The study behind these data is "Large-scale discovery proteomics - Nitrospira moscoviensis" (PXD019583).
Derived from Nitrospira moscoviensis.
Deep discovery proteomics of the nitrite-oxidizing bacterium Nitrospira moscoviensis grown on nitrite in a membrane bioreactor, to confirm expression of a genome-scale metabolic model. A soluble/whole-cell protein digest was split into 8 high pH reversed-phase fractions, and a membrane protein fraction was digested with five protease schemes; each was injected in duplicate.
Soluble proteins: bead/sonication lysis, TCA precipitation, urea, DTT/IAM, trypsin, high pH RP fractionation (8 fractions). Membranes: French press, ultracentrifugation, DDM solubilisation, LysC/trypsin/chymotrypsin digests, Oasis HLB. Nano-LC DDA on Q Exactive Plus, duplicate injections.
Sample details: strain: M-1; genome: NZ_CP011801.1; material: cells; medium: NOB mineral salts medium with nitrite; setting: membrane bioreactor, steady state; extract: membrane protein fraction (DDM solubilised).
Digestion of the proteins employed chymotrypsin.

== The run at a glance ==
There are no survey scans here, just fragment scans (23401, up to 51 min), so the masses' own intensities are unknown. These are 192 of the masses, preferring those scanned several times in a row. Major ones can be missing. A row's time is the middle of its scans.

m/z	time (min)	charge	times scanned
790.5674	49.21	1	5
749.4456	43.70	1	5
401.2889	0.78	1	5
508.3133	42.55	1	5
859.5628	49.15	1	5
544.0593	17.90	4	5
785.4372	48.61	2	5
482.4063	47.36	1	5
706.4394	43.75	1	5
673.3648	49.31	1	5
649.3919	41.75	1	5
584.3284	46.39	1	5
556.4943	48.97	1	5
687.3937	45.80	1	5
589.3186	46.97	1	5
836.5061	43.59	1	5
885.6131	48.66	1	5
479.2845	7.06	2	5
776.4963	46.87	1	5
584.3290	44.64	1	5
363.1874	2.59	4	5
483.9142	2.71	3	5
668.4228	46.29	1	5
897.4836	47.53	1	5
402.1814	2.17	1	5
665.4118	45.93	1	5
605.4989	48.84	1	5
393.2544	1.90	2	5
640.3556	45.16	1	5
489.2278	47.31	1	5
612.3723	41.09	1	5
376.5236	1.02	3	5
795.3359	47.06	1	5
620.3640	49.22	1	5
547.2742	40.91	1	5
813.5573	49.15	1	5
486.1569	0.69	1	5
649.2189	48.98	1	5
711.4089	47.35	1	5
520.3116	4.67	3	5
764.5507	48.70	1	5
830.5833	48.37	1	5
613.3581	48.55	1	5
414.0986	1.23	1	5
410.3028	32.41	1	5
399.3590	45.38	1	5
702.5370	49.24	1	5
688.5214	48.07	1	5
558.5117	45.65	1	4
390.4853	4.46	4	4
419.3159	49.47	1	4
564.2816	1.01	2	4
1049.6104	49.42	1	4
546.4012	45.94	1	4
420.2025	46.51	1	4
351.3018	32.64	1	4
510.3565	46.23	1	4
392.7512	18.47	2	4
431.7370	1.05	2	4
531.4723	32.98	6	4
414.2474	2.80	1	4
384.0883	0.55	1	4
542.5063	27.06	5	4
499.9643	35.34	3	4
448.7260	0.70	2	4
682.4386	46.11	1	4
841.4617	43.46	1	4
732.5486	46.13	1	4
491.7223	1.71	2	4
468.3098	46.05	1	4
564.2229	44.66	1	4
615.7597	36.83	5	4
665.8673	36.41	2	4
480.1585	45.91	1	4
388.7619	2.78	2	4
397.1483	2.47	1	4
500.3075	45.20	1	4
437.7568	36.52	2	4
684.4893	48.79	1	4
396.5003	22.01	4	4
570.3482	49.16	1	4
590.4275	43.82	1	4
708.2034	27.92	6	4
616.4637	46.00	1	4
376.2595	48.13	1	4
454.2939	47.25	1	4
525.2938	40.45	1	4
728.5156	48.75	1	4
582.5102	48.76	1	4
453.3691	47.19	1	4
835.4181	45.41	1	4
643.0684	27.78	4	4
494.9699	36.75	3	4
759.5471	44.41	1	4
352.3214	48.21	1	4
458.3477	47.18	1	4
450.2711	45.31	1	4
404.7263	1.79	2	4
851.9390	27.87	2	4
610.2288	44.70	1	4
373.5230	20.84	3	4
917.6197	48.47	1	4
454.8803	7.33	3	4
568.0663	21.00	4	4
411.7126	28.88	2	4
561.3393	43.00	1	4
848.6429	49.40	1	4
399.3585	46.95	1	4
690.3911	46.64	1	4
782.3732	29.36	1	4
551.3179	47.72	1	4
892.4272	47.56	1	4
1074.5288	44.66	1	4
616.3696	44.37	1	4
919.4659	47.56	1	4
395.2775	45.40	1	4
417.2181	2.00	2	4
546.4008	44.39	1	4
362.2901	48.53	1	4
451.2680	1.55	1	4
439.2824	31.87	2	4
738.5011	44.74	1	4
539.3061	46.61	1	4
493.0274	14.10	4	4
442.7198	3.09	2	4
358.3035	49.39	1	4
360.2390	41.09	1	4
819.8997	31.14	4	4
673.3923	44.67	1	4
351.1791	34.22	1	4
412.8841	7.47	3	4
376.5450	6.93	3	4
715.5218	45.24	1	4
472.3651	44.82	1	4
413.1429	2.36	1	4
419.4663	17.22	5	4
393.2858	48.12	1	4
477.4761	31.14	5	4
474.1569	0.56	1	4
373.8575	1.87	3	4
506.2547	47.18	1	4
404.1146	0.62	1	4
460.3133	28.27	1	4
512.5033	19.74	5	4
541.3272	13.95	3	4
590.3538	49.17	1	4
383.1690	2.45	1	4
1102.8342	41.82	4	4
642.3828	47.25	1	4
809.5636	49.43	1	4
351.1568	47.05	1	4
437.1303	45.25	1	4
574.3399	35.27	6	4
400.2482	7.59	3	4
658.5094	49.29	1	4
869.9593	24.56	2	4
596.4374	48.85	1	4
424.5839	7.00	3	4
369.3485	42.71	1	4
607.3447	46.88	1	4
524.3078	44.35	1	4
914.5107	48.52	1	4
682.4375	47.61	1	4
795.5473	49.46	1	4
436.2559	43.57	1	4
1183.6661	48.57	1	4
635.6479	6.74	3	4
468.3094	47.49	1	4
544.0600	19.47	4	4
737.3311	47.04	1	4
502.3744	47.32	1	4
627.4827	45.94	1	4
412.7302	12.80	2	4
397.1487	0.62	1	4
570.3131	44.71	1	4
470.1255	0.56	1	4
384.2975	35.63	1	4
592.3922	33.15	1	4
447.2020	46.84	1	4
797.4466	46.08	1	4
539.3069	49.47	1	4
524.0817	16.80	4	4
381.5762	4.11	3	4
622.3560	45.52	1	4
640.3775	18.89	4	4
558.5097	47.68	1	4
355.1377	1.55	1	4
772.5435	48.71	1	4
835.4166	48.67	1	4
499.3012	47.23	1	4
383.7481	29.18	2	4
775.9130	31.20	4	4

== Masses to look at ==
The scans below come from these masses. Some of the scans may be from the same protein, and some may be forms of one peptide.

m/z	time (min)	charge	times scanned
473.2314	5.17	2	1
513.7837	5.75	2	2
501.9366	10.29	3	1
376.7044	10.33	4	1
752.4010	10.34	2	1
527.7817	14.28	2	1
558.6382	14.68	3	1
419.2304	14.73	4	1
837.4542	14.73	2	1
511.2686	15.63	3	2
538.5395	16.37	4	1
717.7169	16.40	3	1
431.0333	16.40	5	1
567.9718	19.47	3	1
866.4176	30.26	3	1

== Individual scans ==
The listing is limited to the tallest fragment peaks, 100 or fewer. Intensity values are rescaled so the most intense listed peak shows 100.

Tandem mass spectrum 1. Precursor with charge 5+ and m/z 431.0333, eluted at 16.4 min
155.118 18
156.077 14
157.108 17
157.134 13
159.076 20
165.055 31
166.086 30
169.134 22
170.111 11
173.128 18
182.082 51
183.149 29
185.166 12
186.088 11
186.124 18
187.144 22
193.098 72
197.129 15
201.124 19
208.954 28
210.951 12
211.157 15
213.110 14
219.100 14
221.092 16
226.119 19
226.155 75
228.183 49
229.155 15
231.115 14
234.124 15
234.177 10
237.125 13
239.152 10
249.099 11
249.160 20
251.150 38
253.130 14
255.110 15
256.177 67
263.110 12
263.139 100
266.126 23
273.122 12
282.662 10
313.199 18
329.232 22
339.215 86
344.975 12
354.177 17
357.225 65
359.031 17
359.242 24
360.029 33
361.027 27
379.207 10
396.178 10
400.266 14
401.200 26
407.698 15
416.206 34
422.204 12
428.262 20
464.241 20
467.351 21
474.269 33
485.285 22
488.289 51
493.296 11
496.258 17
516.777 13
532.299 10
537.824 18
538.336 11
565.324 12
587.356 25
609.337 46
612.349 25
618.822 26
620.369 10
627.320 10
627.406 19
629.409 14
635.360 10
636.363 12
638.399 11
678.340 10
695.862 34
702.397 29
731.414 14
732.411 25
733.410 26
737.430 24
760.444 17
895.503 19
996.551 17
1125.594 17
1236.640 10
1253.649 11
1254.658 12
Ion assignments: 170.111 b3-H2O(2+) | 182.082 y1 | 228.183 a2 | 239.152 b2-NH3 | 256.177 b2 | 329.232 a3 | 339.215 b3-H2O | 357.225 b3 | 379.207 LHQ internal | 400.266 a4 | 428.262 b4 | 464.241 y12(3+) | 485.285 b5 | 609.337 y5 | 618.822 y11-NH3(2+) | 695.862 y12(2+) | 737.430 y6 | 895.503 y8 | 996.551 y9 | 1125.594 y10 | 1253.649 y11 | 1254.658 y11 iso1
Candidate: RVTAGYLHQETGTKLRASY - 99%

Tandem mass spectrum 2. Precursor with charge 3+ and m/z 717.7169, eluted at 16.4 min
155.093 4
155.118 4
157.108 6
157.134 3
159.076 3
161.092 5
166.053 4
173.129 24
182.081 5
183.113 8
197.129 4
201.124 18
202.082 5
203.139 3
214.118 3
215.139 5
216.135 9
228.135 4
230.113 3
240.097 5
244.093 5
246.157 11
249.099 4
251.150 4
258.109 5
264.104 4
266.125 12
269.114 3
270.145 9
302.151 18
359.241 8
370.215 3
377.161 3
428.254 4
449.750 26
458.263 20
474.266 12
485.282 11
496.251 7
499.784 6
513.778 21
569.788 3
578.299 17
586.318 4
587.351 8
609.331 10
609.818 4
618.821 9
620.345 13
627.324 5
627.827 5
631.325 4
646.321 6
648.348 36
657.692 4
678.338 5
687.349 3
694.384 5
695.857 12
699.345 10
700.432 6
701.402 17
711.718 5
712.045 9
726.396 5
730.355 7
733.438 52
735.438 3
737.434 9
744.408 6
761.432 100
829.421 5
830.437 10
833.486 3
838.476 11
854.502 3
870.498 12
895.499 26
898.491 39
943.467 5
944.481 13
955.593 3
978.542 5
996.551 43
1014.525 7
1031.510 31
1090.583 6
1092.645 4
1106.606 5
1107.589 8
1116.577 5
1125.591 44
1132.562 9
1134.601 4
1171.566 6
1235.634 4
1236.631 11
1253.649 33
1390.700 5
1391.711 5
Same neutral mass as scan 1, in a different charge state and at about the same time. The peaks in common include that scan's y1, y5, y6, y8, y9, y10, y11 and y12(2+).
Ion assignments: 159.076 TG internal | 173.129 VT-CO internal | 182.081 y1 | 183.113 VT-H2O internal | 201.124 VT internal | 230.113 TAG internal | 240.097 QE-H2O internal | 251.150 LH internal | 258.109 QE internal | 266.125 HQ internal | 269.114 y2 | 449.750 b8(2+) | 485.282 b5 | 496.251 y4 | 513.778 b9(2+) | 569.788 b10-NH3(2+) | 578.299 b10(2+) | 609.331 y5 | 618.821 y11-NH3(2+) | 627.324 y11(2+) | 627.827 y11(2+) iso1 | 631.325 b6-NH3 | 648.348 b6 | 687.349 y12-NH3(2+) | 695.857 y12(2+) | 699.345 b13-NH3(2+) | 711.718 prec-H2O(3+) | 712.045 prec-NH3(3+) | 733.438 a7 | 737.434 y6 | 744.408 b7-NH3 | 761.432 b7 | 838.476 y7 | 870.498 a8 | 895.499 y8 | 898.491 b8 | 978.542 y9-H2O | 996.551 y9 | 1107.589 y10-H2O | 1125.591 y10 | 1235.634 y11-H2O | 1236.631 y11-NH3 | 1253.649 y11 | 1390.700 y12 | 1391.711 y12 iso1
Candidate: RVTAGYLHQETGTKLRASY - 99%

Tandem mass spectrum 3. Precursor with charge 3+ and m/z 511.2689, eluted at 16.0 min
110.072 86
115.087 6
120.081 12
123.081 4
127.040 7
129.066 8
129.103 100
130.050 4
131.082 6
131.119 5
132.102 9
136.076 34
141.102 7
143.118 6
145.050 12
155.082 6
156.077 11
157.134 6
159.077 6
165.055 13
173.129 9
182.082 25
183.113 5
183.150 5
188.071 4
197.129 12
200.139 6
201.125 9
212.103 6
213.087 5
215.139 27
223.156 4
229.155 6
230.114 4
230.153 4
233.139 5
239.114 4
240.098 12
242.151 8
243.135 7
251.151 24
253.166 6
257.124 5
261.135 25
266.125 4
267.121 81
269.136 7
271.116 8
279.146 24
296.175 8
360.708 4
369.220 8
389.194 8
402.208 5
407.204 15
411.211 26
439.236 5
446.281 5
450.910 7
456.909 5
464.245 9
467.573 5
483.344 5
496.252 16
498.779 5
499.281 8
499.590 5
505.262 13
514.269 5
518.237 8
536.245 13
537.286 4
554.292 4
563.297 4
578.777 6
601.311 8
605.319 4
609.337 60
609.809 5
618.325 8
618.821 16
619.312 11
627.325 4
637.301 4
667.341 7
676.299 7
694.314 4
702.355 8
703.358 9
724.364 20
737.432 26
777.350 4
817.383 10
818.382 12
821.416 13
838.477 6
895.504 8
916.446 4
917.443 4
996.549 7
Relative to scan 2, this peptide measures about 619.34 Da lighter. The peaks in common include that scan's y1, y4, y5, y6, y7, y8, y9 and y11(2+). Shifted by that mass: that scan's b8 to 279.146 (b2 here).
Ion assignments: 110.072 immonium H | 131.082 TG-CO internal | 136.076 immonium Y | 159.077 TG internal | 182.082 y1 | 251.151 a2 | 261.135 b2-H2O | 266.125 HQ internal | 279.146 b2 | 360.708 y6-NH3(2+) | 369.220 y6(2+) | 389.194 b3-H2O | 407.204 b3 | 464.245 y12(3+) | 496.252 y4 | 498.779 y9(2+) | 505.262 prec-H2O(3+) | 518.237 b4-H2O | 536.245 b4 | 554.292 y10-H2O(2+) | 563.297 y10(2+) | 609.337 y5 | 618.325 y11-H2O(2+) | 618.821 y11-NH3(2+) | 627.325 y11(2+) | 637.301 b5 | 667.341 b12-NH3(2+) | 676.299 b6-H2O | 694.314 b6 | 737.432 y6 | 777.350 b7-H2O | 838.477 y7 | 895.504 y8 | 996.549 y9
Candidate: [Formyl]-LHQETGTKLRASY - 85%

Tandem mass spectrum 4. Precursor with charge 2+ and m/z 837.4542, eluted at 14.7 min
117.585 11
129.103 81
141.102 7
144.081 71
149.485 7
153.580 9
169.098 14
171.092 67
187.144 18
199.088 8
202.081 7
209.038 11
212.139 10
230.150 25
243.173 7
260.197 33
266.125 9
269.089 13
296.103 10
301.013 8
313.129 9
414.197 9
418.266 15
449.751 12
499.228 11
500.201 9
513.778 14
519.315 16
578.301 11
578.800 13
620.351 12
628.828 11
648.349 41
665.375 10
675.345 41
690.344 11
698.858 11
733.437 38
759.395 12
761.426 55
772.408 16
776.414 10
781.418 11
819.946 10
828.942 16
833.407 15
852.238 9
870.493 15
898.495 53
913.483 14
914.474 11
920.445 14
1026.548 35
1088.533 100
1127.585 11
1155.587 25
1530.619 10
Against scan 2, this peptide measures about 477.24 Da lighter. The peaks in common include scan 2's b6, b7, b8, b8(2+), b9(2+) and b10(2+). Moved by the same mass: scan 2's y6 to 260.197 (y2 here), y8 to 418.266 (y4 here), y9 to 519.315 (y5 here), y11 to 776.414 (y7 here), y12 to 913.483 (y8 here).
Ion assignments: 243.173 y2-NH3 | 260.197 y2 | 418.266 y4 | 449.751 b8(2+) | 513.778 b9(2+) | 519.315 y5 | 578.301 b10(2+) | 578.800 b10(2+) iso1 | 620.351 a6 | 628.828 b11(2+) | 648.349 b6 | 698.858 b13-H2O(2+) | 733.437 a7 | 759.395 y14(2+) | 761.426 b7 | 776.414 y7 | 828.942 prec-NH3(2+) | 870.493 a8 | 898.495 b8 | 913.483 y8 | 1026.548 b9 | 1155.587 b10
Candidate: RVTAGYLHQETGTKL - 99%

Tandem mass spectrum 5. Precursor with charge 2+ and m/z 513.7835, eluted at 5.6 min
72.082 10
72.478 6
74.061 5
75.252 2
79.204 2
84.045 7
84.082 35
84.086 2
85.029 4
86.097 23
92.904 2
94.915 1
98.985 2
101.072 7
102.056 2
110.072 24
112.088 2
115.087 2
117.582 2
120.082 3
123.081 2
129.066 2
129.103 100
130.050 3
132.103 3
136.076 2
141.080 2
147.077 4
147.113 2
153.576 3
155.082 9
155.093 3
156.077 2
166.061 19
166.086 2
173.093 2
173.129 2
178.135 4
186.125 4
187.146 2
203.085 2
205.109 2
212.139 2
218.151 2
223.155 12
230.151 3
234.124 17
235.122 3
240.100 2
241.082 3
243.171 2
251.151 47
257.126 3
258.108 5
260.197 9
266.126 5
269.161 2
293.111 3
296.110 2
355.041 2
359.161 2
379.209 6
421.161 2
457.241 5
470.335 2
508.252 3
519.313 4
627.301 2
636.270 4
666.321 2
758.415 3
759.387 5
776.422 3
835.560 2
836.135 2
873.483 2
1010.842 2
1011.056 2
Compared with scan 4, this peptide measures about 647.34 Da lighter. Shared peaks include that scan's y2, y5 and y7. Moved by the same mass: that scan's b8 to 251.151 (b2 here), b9 to 379.209 (b3 here), b10 to 508.252 (b4 here).
Ion assignments: 74.061 immonium T | 84.045 immonium E-H2O | 84.082 immonium K-NH3 | 86.097 immonium L/I | 101.072 immonium Q | 102.056 immonium E | 110.072 immonium H | 132.103 y1 | 223.155 a2 | 243.171 y2-NH3 | 251.151 b2 | 260.197 y2 | 379.209 b3 | 457.241 y8(2+) | 508.252 b4 | 519.313 y5 | 666.321 b6 | 759.387 y7-NH3 | 776.422 y7
Candidate: LHQETGTKL - 99%

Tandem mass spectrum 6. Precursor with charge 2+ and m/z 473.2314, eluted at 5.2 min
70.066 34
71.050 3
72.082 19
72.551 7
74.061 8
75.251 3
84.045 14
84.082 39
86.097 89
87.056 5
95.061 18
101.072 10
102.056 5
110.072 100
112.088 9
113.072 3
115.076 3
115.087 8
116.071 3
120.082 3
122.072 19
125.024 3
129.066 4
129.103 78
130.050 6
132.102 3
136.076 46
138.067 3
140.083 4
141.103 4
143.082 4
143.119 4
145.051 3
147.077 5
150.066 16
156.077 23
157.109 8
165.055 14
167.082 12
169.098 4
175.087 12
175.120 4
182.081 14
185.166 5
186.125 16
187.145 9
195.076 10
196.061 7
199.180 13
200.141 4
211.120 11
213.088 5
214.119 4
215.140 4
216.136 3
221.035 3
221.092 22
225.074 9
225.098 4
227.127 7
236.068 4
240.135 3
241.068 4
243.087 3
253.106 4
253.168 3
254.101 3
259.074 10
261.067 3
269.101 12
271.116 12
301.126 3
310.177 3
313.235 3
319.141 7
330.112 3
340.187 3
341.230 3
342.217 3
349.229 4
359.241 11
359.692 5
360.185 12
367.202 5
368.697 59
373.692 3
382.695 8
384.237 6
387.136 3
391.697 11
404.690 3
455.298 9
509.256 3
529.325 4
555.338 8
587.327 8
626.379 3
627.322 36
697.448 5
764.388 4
Ion assignments: nothing assigned
Candidate: none found

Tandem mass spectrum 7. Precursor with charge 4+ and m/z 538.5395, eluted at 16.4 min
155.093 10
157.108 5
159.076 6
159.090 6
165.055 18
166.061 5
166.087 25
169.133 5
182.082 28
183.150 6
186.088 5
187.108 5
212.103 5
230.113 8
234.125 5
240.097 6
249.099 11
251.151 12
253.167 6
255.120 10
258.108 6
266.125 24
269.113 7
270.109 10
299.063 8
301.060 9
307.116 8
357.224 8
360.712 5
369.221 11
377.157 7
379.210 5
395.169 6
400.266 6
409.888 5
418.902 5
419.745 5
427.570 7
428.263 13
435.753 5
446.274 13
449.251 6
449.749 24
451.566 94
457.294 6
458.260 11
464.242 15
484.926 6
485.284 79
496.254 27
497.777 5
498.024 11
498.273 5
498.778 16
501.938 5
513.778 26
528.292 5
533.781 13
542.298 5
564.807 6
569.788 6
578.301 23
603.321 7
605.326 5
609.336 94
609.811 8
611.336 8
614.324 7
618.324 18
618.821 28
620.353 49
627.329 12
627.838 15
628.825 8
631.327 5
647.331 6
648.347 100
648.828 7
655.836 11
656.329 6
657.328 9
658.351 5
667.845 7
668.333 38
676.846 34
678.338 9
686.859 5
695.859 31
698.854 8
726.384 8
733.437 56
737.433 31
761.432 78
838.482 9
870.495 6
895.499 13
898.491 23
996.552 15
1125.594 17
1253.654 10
The same neutral mass as scan 2, in a different charge state and at about the same time. Shared peaks include that scan's y6, y7, y8, y9, y10, y11, y11(2+) and y12(2+).
Ion assignments: 159.076 TG internal | 182.082 y1 | 212.103 TAG-H2O internal | 230.113 TAG internal | 240.097 QE-H2O internal | 251.151 LH internal | 258.108 QE internal | 266.125 HQ internal | 269.113 y2 | 357.224 b3 | 369.221 y6(2+) | 377.157 HQE-H2O internal | 379.210 LHQ internal | 395.169 HQE internal | 400.266 a4 | 419.745 y7(2+) | 428.263 b4 | 449.749 b8(2+) | 464.242 y12(3+) | 485.284 b5 | 496.254 y4 | 498.778 y9(2+) | 501.938 y13(3+) | 513.778 b9(2+) | 569.788 b10-NH3(2+) | 578.301 b10(2+) | 609.336 y5 | 618.324 y11-H2O(2+) | 618.821 y11-NH3(2+) | 620.353 a6 | 627.329 y11(2+) | 628.825 b11(2+) | 631.327 b6-NH3 | 648.347 b6 | 648.828 b12-NH3(2+) | 686.859 y12-H2O(2+) | 695.859 y12(2+) | 698.854 b13-H2O(2+) | 733.437 a7 | 737.433 y6 | 761.432 b7 | 838.482 y7 | 870.495 a8 | 895.499 y8 | 898.491 b8 | 996.552 y9 | 1125.594 y10 | 1253.654 y11
Candidate: RVTAGYLHQETGTKLRASY - 99%

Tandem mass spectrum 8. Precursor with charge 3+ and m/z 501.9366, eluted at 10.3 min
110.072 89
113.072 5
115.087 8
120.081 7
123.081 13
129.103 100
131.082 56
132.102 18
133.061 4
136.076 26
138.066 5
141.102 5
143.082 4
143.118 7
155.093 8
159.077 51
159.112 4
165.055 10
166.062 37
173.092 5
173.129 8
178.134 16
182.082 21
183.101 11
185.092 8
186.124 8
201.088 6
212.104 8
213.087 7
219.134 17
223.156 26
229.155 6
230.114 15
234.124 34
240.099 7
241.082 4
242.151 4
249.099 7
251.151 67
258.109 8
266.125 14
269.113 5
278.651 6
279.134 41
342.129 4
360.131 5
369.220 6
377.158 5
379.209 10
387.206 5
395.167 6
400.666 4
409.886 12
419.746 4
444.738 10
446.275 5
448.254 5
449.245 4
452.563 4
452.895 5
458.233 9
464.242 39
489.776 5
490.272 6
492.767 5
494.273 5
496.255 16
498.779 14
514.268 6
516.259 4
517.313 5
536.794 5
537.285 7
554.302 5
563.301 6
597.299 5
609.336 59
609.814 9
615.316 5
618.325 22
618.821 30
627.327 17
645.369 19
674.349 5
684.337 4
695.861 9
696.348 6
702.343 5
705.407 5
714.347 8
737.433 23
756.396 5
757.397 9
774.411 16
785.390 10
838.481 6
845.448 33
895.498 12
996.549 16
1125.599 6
Compared with scan 3, this peptide measures about 28.00 Da lighter. Shared peaks include scan 3's y6(2+), y7, y8, y9, y9(2+), y10(2+), y11(2+) and y12(3+). Moved by the same mass: scan 3's b2 to 251.151, b3 to 379.209.
Ion assignments: 110.072 immonium H | 136.076 immonium Y | 182.082 y1 | 223.156 a2 | 251.151 b2 | 269.113 y2 | 369.220 y6(2+) | 377.158 HQE-H2O internal | 379.209 b3 | 395.167 HQE internal | 419.746 y7(2+) | 448.254 y8(2+) | 464.242 y12(3+) | 489.776 y9-H2O(2+) | 496.255 y4 | 498.779 y9(2+) | 554.302 y10-H2O(2+) | 563.301 y10(2+) | 609.336 y5 | 618.325 y11-H2O(2+) | 618.821 y11-NH3(2+) | 627.327 y11(2+) | 695.861 y12(2+) | 737.433 y6 | 838.481 y7 | 895.498 y8 | 996.549 y9 | 1125.599 y10
Candidate: LHQETGTKLRASY - 99%

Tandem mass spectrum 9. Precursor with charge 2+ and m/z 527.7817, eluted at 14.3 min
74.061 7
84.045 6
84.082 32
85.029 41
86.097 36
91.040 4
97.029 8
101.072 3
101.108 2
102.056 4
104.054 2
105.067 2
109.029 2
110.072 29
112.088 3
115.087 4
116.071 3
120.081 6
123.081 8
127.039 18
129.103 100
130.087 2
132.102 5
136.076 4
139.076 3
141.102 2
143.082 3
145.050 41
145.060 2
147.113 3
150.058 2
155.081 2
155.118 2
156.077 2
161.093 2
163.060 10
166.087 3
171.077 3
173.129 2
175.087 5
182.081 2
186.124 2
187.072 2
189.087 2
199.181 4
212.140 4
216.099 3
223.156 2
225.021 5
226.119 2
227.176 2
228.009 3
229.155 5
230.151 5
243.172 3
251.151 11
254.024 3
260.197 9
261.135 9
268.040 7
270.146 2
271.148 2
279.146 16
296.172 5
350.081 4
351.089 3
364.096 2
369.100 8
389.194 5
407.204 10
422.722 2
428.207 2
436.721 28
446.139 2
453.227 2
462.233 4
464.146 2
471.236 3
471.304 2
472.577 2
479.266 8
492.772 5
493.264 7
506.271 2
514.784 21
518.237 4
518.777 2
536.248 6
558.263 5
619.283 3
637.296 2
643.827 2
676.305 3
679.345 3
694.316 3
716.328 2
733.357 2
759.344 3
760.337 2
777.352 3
Relative to scan 5, this peptide measures about 28.00 Da heavier. Recurring here: scan 5's y1 and y2. Moved by the same mass: that scan's b2 to 279.146, b3 to 407.204, b4 to 536.248, b6 to 694.316.
Ion assignments: 74.061 immonium T | 84.045 immonium E-H2O | 84.082 immonium K-NH3 | 86.097 immonium L/I | 101.072 immonium Q | 101.108 immonium K | 102.056 immonium E | 110.072 immonium H | 132.102 y1 | 243.172 y2-NH3 | 251.151 a2 | 260.197 y2 | 261.135 b2-H2O | 279.146 b2 | 389.194 b3-H2O | 407.204 b3 | 453.227 b8-H2O(2+) | 462.233 b8(2+) | 518.237 b4-H2O | 518.777 prec-H2O(2+) | 536.248 b4 | 619.283 b5-H2O | 637.296 b5 | 676.305 b6-H2O | 694.316 b6 | 777.352 b7-H2O
Candidate: [Formyl]-LHQETGTKL - 85%

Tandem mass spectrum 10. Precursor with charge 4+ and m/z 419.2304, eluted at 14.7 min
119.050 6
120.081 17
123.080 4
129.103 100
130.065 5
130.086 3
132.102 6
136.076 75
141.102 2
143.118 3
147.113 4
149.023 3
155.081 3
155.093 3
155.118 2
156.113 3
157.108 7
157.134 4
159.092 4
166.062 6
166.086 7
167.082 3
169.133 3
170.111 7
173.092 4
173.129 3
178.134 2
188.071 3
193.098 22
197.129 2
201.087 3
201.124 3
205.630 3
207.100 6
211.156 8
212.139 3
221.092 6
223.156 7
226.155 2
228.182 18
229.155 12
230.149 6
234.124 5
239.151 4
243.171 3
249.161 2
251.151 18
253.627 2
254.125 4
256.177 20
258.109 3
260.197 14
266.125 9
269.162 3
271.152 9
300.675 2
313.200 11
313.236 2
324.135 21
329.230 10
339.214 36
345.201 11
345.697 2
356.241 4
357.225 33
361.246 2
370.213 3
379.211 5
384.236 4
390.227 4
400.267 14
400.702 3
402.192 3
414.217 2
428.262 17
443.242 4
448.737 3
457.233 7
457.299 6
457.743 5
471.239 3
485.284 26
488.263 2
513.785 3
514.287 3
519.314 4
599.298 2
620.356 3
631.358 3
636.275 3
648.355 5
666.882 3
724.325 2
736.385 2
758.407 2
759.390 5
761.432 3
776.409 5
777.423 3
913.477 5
The same neutral mass as scan 4, at another charge and at about the same time. The peaks in common include that scan's b6, b7, b9(2+), y2, y5, y7 and y8.
Ion assignments: 132.102 y1 | 136.076 immonium Y | 155.081 TA-H2O internal | 170.111 b3-H2O(2+) | 173.092 TA internal | 193.098 GY-CO internal | 201.124 y4-NH3(2+) | 205.630 b4-H2O(2+) | 212.139 TK-H2O internal | 221.092 GY internal | 223.156 LH-CO internal | 228.182 a2 | 230.149 TK internal | 239.151 b2-NH3 | 243.171 y2-NH3 | 251.151 LH internal | 256.177 b2 | 258.109 QE internal | 260.197 y2 | 266.125 HQ internal | 329.230 a3 | 339.214 b3-H2O | 357.225 b3 | 361.246 y3 | 379.211 LHQ internal | 400.267 a4 | 414.217 YLH internal | 428.262 b4 | 471.239 GYLH internal | 485.284 b5 | 513.785 b9(2+) | 514.287 b9(2+) iso1 | 519.314 y5 | 620.356 a6 | 648.355 b6 | 758.407 y7-H2O | 761.432 b7 | 776.409 y7 | 913.477 y8
Candidate: RVTAGYLHQETGTKL - 99%

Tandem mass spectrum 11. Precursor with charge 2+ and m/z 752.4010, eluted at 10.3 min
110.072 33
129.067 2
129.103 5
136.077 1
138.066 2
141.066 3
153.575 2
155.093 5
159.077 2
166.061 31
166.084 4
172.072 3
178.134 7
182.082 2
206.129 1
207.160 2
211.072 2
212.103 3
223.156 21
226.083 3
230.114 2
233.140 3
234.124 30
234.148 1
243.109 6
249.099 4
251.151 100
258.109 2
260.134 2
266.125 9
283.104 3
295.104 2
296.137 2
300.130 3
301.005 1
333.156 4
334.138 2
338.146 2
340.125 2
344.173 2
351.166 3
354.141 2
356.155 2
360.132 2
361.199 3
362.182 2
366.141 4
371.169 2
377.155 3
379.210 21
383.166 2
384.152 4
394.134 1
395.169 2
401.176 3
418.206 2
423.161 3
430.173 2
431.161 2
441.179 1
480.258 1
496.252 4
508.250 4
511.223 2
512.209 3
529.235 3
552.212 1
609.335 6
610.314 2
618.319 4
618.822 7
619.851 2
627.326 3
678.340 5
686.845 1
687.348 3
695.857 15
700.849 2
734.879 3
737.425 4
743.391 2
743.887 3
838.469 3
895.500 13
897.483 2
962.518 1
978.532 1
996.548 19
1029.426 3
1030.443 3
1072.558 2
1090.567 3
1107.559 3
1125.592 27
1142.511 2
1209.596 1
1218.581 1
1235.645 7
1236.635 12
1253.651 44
Same neutral mass as scan 8, at another charge and at about the same time. Shared peaks include that scan's y4, y5, y6, y8, y9, y10, y11(2+) and y12(2+).
Ion assignments: 110.072 immonium H | 136.077 immonium Y | 141.066 TG-H2O internal | 159.077 TG internal | 182.082 y1 | 223.156 a2 | 230.114 QE-CO internal | 233.140 b2-H2O | 251.151 b2 | 258.109 QE internal | 266.125 HQ internal | 361.199 b3-H2O | 362.182 b3-NH3 | 377.155 HQE-H2O internal | 379.210 b3 | 395.169 HQE internal | 480.258 a4 | 496.252 y4 | 508.250 b4 | 609.335 y5 | 618.319 y11-H2O(2+) | 627.326 y11(2+) | 686.845 y12-H2O(2+) | 687.348 y12-NH3(2+) | 695.857 y12(2+) | 737.425 y6 | 743.391 prec-H2O(2+) | 743.887 prec-NH3(2+) | 895.500 y8 | 978.532 y9-H2O | 996.548 y9 | 1125.592 y10 | 1235.645 y11-H2O | 1236.635 y11-NH3 | 1253.651 y11
Candidate: LHQETGTKLRASY - 99%

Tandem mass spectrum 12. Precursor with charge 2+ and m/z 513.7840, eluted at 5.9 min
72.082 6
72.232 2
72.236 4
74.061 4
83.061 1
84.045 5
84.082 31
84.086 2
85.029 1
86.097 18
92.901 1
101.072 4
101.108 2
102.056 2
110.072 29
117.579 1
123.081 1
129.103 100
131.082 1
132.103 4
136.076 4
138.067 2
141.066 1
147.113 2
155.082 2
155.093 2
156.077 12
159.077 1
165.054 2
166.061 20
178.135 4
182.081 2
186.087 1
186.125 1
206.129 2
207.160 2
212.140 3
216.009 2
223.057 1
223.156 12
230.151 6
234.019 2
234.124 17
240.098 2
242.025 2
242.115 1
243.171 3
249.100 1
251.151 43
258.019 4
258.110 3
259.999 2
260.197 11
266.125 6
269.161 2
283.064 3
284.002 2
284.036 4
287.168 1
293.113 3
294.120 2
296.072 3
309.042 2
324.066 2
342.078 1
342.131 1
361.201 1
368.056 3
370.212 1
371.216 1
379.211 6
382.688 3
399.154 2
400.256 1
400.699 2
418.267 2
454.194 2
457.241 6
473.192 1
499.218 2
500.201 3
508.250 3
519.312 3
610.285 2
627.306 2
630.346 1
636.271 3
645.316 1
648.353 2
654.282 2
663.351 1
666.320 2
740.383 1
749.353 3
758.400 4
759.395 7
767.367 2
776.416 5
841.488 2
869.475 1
The same precursor as scan 5 and at about the same time. The peaks in common include that scan's b3, b4, b6, y1, y2, y5, y7 and y8(2+).
Ion assignments: 74.061 immonium T | 84.045 immonium E-H2O | 84.082 immonium K-NH3 | 86.097 immonium L/I | 101.072 immonium Q | 101.108 immonium K | 102.056 immonium E | 110.072 immonium H | 132.103 y1 | 223.156 a2 | 243.171 y2-NH3 | 251.151 b2 | 260.197 y2 | 361.201 b3-H2O | 379.211 b3 | 400.256 y4-H2O | 418.267 y4 | 457.241 y8(2+) | 508.250 b4 | 519.312 y5 | 630.346 y6-H2O | 648.353 y6 | 666.320 b6 | 749.353 b7-H2O | 758.400 y7-H2O | 759.395 y7-NH3 | 767.367 b7 | 776.416 y7
Candidate: LHQETGTKL - 99%

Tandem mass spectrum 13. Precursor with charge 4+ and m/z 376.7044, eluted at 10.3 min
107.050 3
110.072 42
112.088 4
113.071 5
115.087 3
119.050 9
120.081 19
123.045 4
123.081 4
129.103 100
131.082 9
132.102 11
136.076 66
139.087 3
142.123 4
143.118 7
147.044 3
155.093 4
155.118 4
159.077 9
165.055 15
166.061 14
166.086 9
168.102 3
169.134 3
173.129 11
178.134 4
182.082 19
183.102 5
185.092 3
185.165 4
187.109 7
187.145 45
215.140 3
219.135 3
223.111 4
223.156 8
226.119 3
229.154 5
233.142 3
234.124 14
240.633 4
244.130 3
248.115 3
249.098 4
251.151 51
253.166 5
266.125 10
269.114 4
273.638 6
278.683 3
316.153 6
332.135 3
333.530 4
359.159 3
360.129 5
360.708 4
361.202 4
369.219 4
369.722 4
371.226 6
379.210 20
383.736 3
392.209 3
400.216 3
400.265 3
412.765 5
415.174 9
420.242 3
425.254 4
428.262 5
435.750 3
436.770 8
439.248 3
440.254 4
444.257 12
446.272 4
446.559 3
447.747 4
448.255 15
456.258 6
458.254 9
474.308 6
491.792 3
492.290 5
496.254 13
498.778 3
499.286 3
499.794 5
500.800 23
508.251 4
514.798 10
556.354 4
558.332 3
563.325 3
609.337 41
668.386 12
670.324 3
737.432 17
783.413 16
Same neutral mass as scan 8, in a different charge state and at about the same time. The peaks in common include scan 8's y1, y2, y4, y5, y6, y6(2+), y8(2+) and y9(2+).
Ion assignments: 110.072 immonium H | 112.088 immonium R-NH3 | 136.076 immonium Y | 182.082 y1 | 223.156 a2 | 233.142 b2-H2O | 251.151 b2 | 269.114 y2 | 359.159 QET internal | 360.708 y6-NH3(2+) | 361.202 b3-H2O | 369.219 y6(2+) | 379.210 b3 | 428.262 LRAS internal | 439.248 y8-H2O(2+) | 448.255 y8(2+) | 496.254 y4 | 498.778 y9(2+) | 508.251 b4 | 609.337 y5 | 737.432 y6
Candidate: LHQETGTKLRASY - 99%

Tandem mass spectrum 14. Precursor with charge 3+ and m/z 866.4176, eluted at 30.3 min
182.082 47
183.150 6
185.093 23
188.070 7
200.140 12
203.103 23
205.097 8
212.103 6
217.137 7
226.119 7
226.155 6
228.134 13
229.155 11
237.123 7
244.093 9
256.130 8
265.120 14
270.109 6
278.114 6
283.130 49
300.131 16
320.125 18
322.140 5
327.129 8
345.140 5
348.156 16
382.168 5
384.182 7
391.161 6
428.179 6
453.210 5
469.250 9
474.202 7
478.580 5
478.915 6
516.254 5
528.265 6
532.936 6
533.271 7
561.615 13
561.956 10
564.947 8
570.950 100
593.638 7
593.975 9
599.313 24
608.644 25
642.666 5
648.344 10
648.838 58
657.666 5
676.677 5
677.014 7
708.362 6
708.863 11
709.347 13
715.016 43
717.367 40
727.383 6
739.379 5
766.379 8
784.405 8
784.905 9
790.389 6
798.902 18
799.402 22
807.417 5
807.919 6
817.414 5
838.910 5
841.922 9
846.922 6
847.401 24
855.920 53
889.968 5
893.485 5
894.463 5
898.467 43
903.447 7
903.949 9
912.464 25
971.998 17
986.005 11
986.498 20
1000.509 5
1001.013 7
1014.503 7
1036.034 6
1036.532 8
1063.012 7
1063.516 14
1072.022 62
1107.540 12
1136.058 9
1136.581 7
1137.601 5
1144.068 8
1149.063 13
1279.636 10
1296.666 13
Ion assignments: nothing assigned
Candidate: unassigned

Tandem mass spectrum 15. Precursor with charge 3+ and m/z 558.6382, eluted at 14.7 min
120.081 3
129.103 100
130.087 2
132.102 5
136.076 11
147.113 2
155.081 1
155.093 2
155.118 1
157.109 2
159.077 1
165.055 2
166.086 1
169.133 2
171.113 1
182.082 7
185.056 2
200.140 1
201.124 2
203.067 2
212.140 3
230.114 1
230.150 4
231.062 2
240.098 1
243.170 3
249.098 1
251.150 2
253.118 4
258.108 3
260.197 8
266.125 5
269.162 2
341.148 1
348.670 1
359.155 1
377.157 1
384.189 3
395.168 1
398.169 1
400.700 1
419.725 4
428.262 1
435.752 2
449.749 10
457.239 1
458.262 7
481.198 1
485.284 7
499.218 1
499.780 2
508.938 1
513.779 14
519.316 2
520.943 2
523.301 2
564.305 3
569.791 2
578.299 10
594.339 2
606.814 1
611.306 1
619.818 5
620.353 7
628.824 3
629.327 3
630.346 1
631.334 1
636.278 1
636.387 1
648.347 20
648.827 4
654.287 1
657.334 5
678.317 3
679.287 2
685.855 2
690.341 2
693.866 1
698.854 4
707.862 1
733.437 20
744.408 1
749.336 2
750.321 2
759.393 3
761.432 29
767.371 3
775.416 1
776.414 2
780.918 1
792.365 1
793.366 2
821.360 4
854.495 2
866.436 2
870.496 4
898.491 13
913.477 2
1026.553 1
The same neutral mass as scan 10, at another charge and at about the same time. Recurring here: that scan's b6, b7, b9(2+), y1, y2, y5, y7 and y8.
Ion assignments: 132.102 y1 | 136.076 immonium Y | 201.124 y4-NH3(2+) | 230.114 TAG internal | 243.170 y2-NH3 | 260.197 y2 | 341.148 QET-H2O internal | 359.155 QET internal | 377.157 HQE-H2O internal | 395.168 HQE internal | 428.262 b4 | 449.749 b8(2+) | 457.239 y8(2+) | 485.284 b5 | 513.779 b9(2+) | 519.316 y5 | 569.791 b10-NH3(2+) | 578.299 b10(2+) | 619.818 b11-H2O(2+) | 620.353 a6 | 628.824 b11(2+) | 629.327 b11(2+) iso1 | 631.334 y6-NH3 | 648.347 b6 | 648.827 b12-NH3(2+) | 657.334 b12(2+) | 698.854 b13-H2O(2+) | 707.862 b13(2+) | 733.437 a7 | 744.408 b7-NH3 | 761.432 b7 | 776.414 y7 | 870.496 a8 | 898.491 b8 | 913.477 y8 | 1026.553 b9
Candidate: RVTAGYLHQETGTKL - 99%

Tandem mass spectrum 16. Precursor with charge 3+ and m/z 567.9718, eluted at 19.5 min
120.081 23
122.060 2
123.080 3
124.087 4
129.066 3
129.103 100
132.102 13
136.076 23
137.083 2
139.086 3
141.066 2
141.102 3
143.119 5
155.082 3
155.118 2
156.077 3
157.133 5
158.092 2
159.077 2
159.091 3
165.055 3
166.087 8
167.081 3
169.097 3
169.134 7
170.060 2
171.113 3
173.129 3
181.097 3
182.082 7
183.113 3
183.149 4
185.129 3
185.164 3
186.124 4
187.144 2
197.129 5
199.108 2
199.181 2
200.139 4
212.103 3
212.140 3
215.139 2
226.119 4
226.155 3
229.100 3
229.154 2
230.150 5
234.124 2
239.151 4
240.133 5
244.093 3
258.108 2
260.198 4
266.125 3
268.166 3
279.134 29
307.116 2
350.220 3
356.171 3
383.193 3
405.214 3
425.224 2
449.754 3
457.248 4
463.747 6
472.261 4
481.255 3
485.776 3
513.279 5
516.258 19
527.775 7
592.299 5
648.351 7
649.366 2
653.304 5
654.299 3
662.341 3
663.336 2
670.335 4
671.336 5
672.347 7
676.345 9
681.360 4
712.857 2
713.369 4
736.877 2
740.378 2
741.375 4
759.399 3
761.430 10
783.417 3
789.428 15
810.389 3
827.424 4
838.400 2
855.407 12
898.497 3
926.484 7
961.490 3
Ion assignments: 132.102 y1 | 136.076 immonium Y | 260.198 y2 | 405.214 AGYL internal | 457.248 y8(2+) | 463.747 b8(2+) | 513.279 b5 | 527.775 b9(2+) | 592.299 b10(2+) | 648.351 y6 | 671.336 b12(2+) | 676.345 b6 | 712.857 b13-H2O(2+) | 759.399 y14(2+) | 761.430 a7 | 789.428 b7 | 898.497 a8 | 926.484 b8
Candidate: [Formyl]-RVTAGYLHQETGTKL - 45%; else RVT[Formyl]AGYLHQETGTKL - 15%
The doubt is over which residue is modified.

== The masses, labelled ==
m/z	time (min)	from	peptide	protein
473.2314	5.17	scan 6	unknown	-
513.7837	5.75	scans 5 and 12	LHQETGTKL	Putative Vitamin B12 transporter BtuB (A0A0K2GBC1)
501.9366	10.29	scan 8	LHQETGTKLRASY	Putative Vitamin B12 transporter BtuB (A0A0K2GBC1)
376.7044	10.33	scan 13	LHQETGTKLRASY	Putative Vitamin B12 transporter BtuB (A0A0K2GBC1)
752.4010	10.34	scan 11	LHQETGTKLRASY	Putative Vitamin B12 transporter BtuB (A0A0K2GBC1)
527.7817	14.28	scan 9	[Formyl]-LHQETGTKL	Putative Vitamin B12 transporter BtuB (A0A0K2GBC1)
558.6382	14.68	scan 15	RVTAGYLHQETGTKL	Putative Vitamin B12 transporter BtuB (A0A0K2GBC1)
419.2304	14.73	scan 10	RVTAGYLHQETGTKL	Putative Vitamin B12 transporter BtuB (A0A0K2GBC1)
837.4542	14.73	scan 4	RVTAGYLHQETGTKL	Putative Vitamin B12 transporter BtuB (A0A0K2GBC1)
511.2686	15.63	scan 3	[Formyl]-LHQETGTKLRASY	Putative Vitamin B12 transporter BtuB (A0A0K2GBC1)
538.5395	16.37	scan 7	RVTAGYLHQETGTKLRASY	Putative Vitamin B12 transporter BtuB (A0A0K2GBC1)
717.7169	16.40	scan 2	RVTAGYLHQETGTKLRASY	Putative Vitamin B12 transporter BtuB (A0A0K2GBC1)
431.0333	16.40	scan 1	RVTAGYLHQETGTKLRASY	Putative Vitamin B12 transporter BtuB (A0A0K2GBC1)
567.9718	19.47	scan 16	[Formyl]-RVTAGYLHQETGTKL (only a guess)	Putative Vitamin B12 transporter BtuB (A0A0K2GBC1), if the peptide is right
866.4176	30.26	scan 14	unknown	-

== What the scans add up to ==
- Scans 1, 2, 3, 4, 5, 7, 8, 9, 10, 11, 12, 13 and 15: 4 peptides of Putative Vitamin B12 transporter BtuB (NITMOv2_1830, A0A0K2GBC1). These scans cover residues 434-452 of its 674 residues. Scan 16 may belong here too.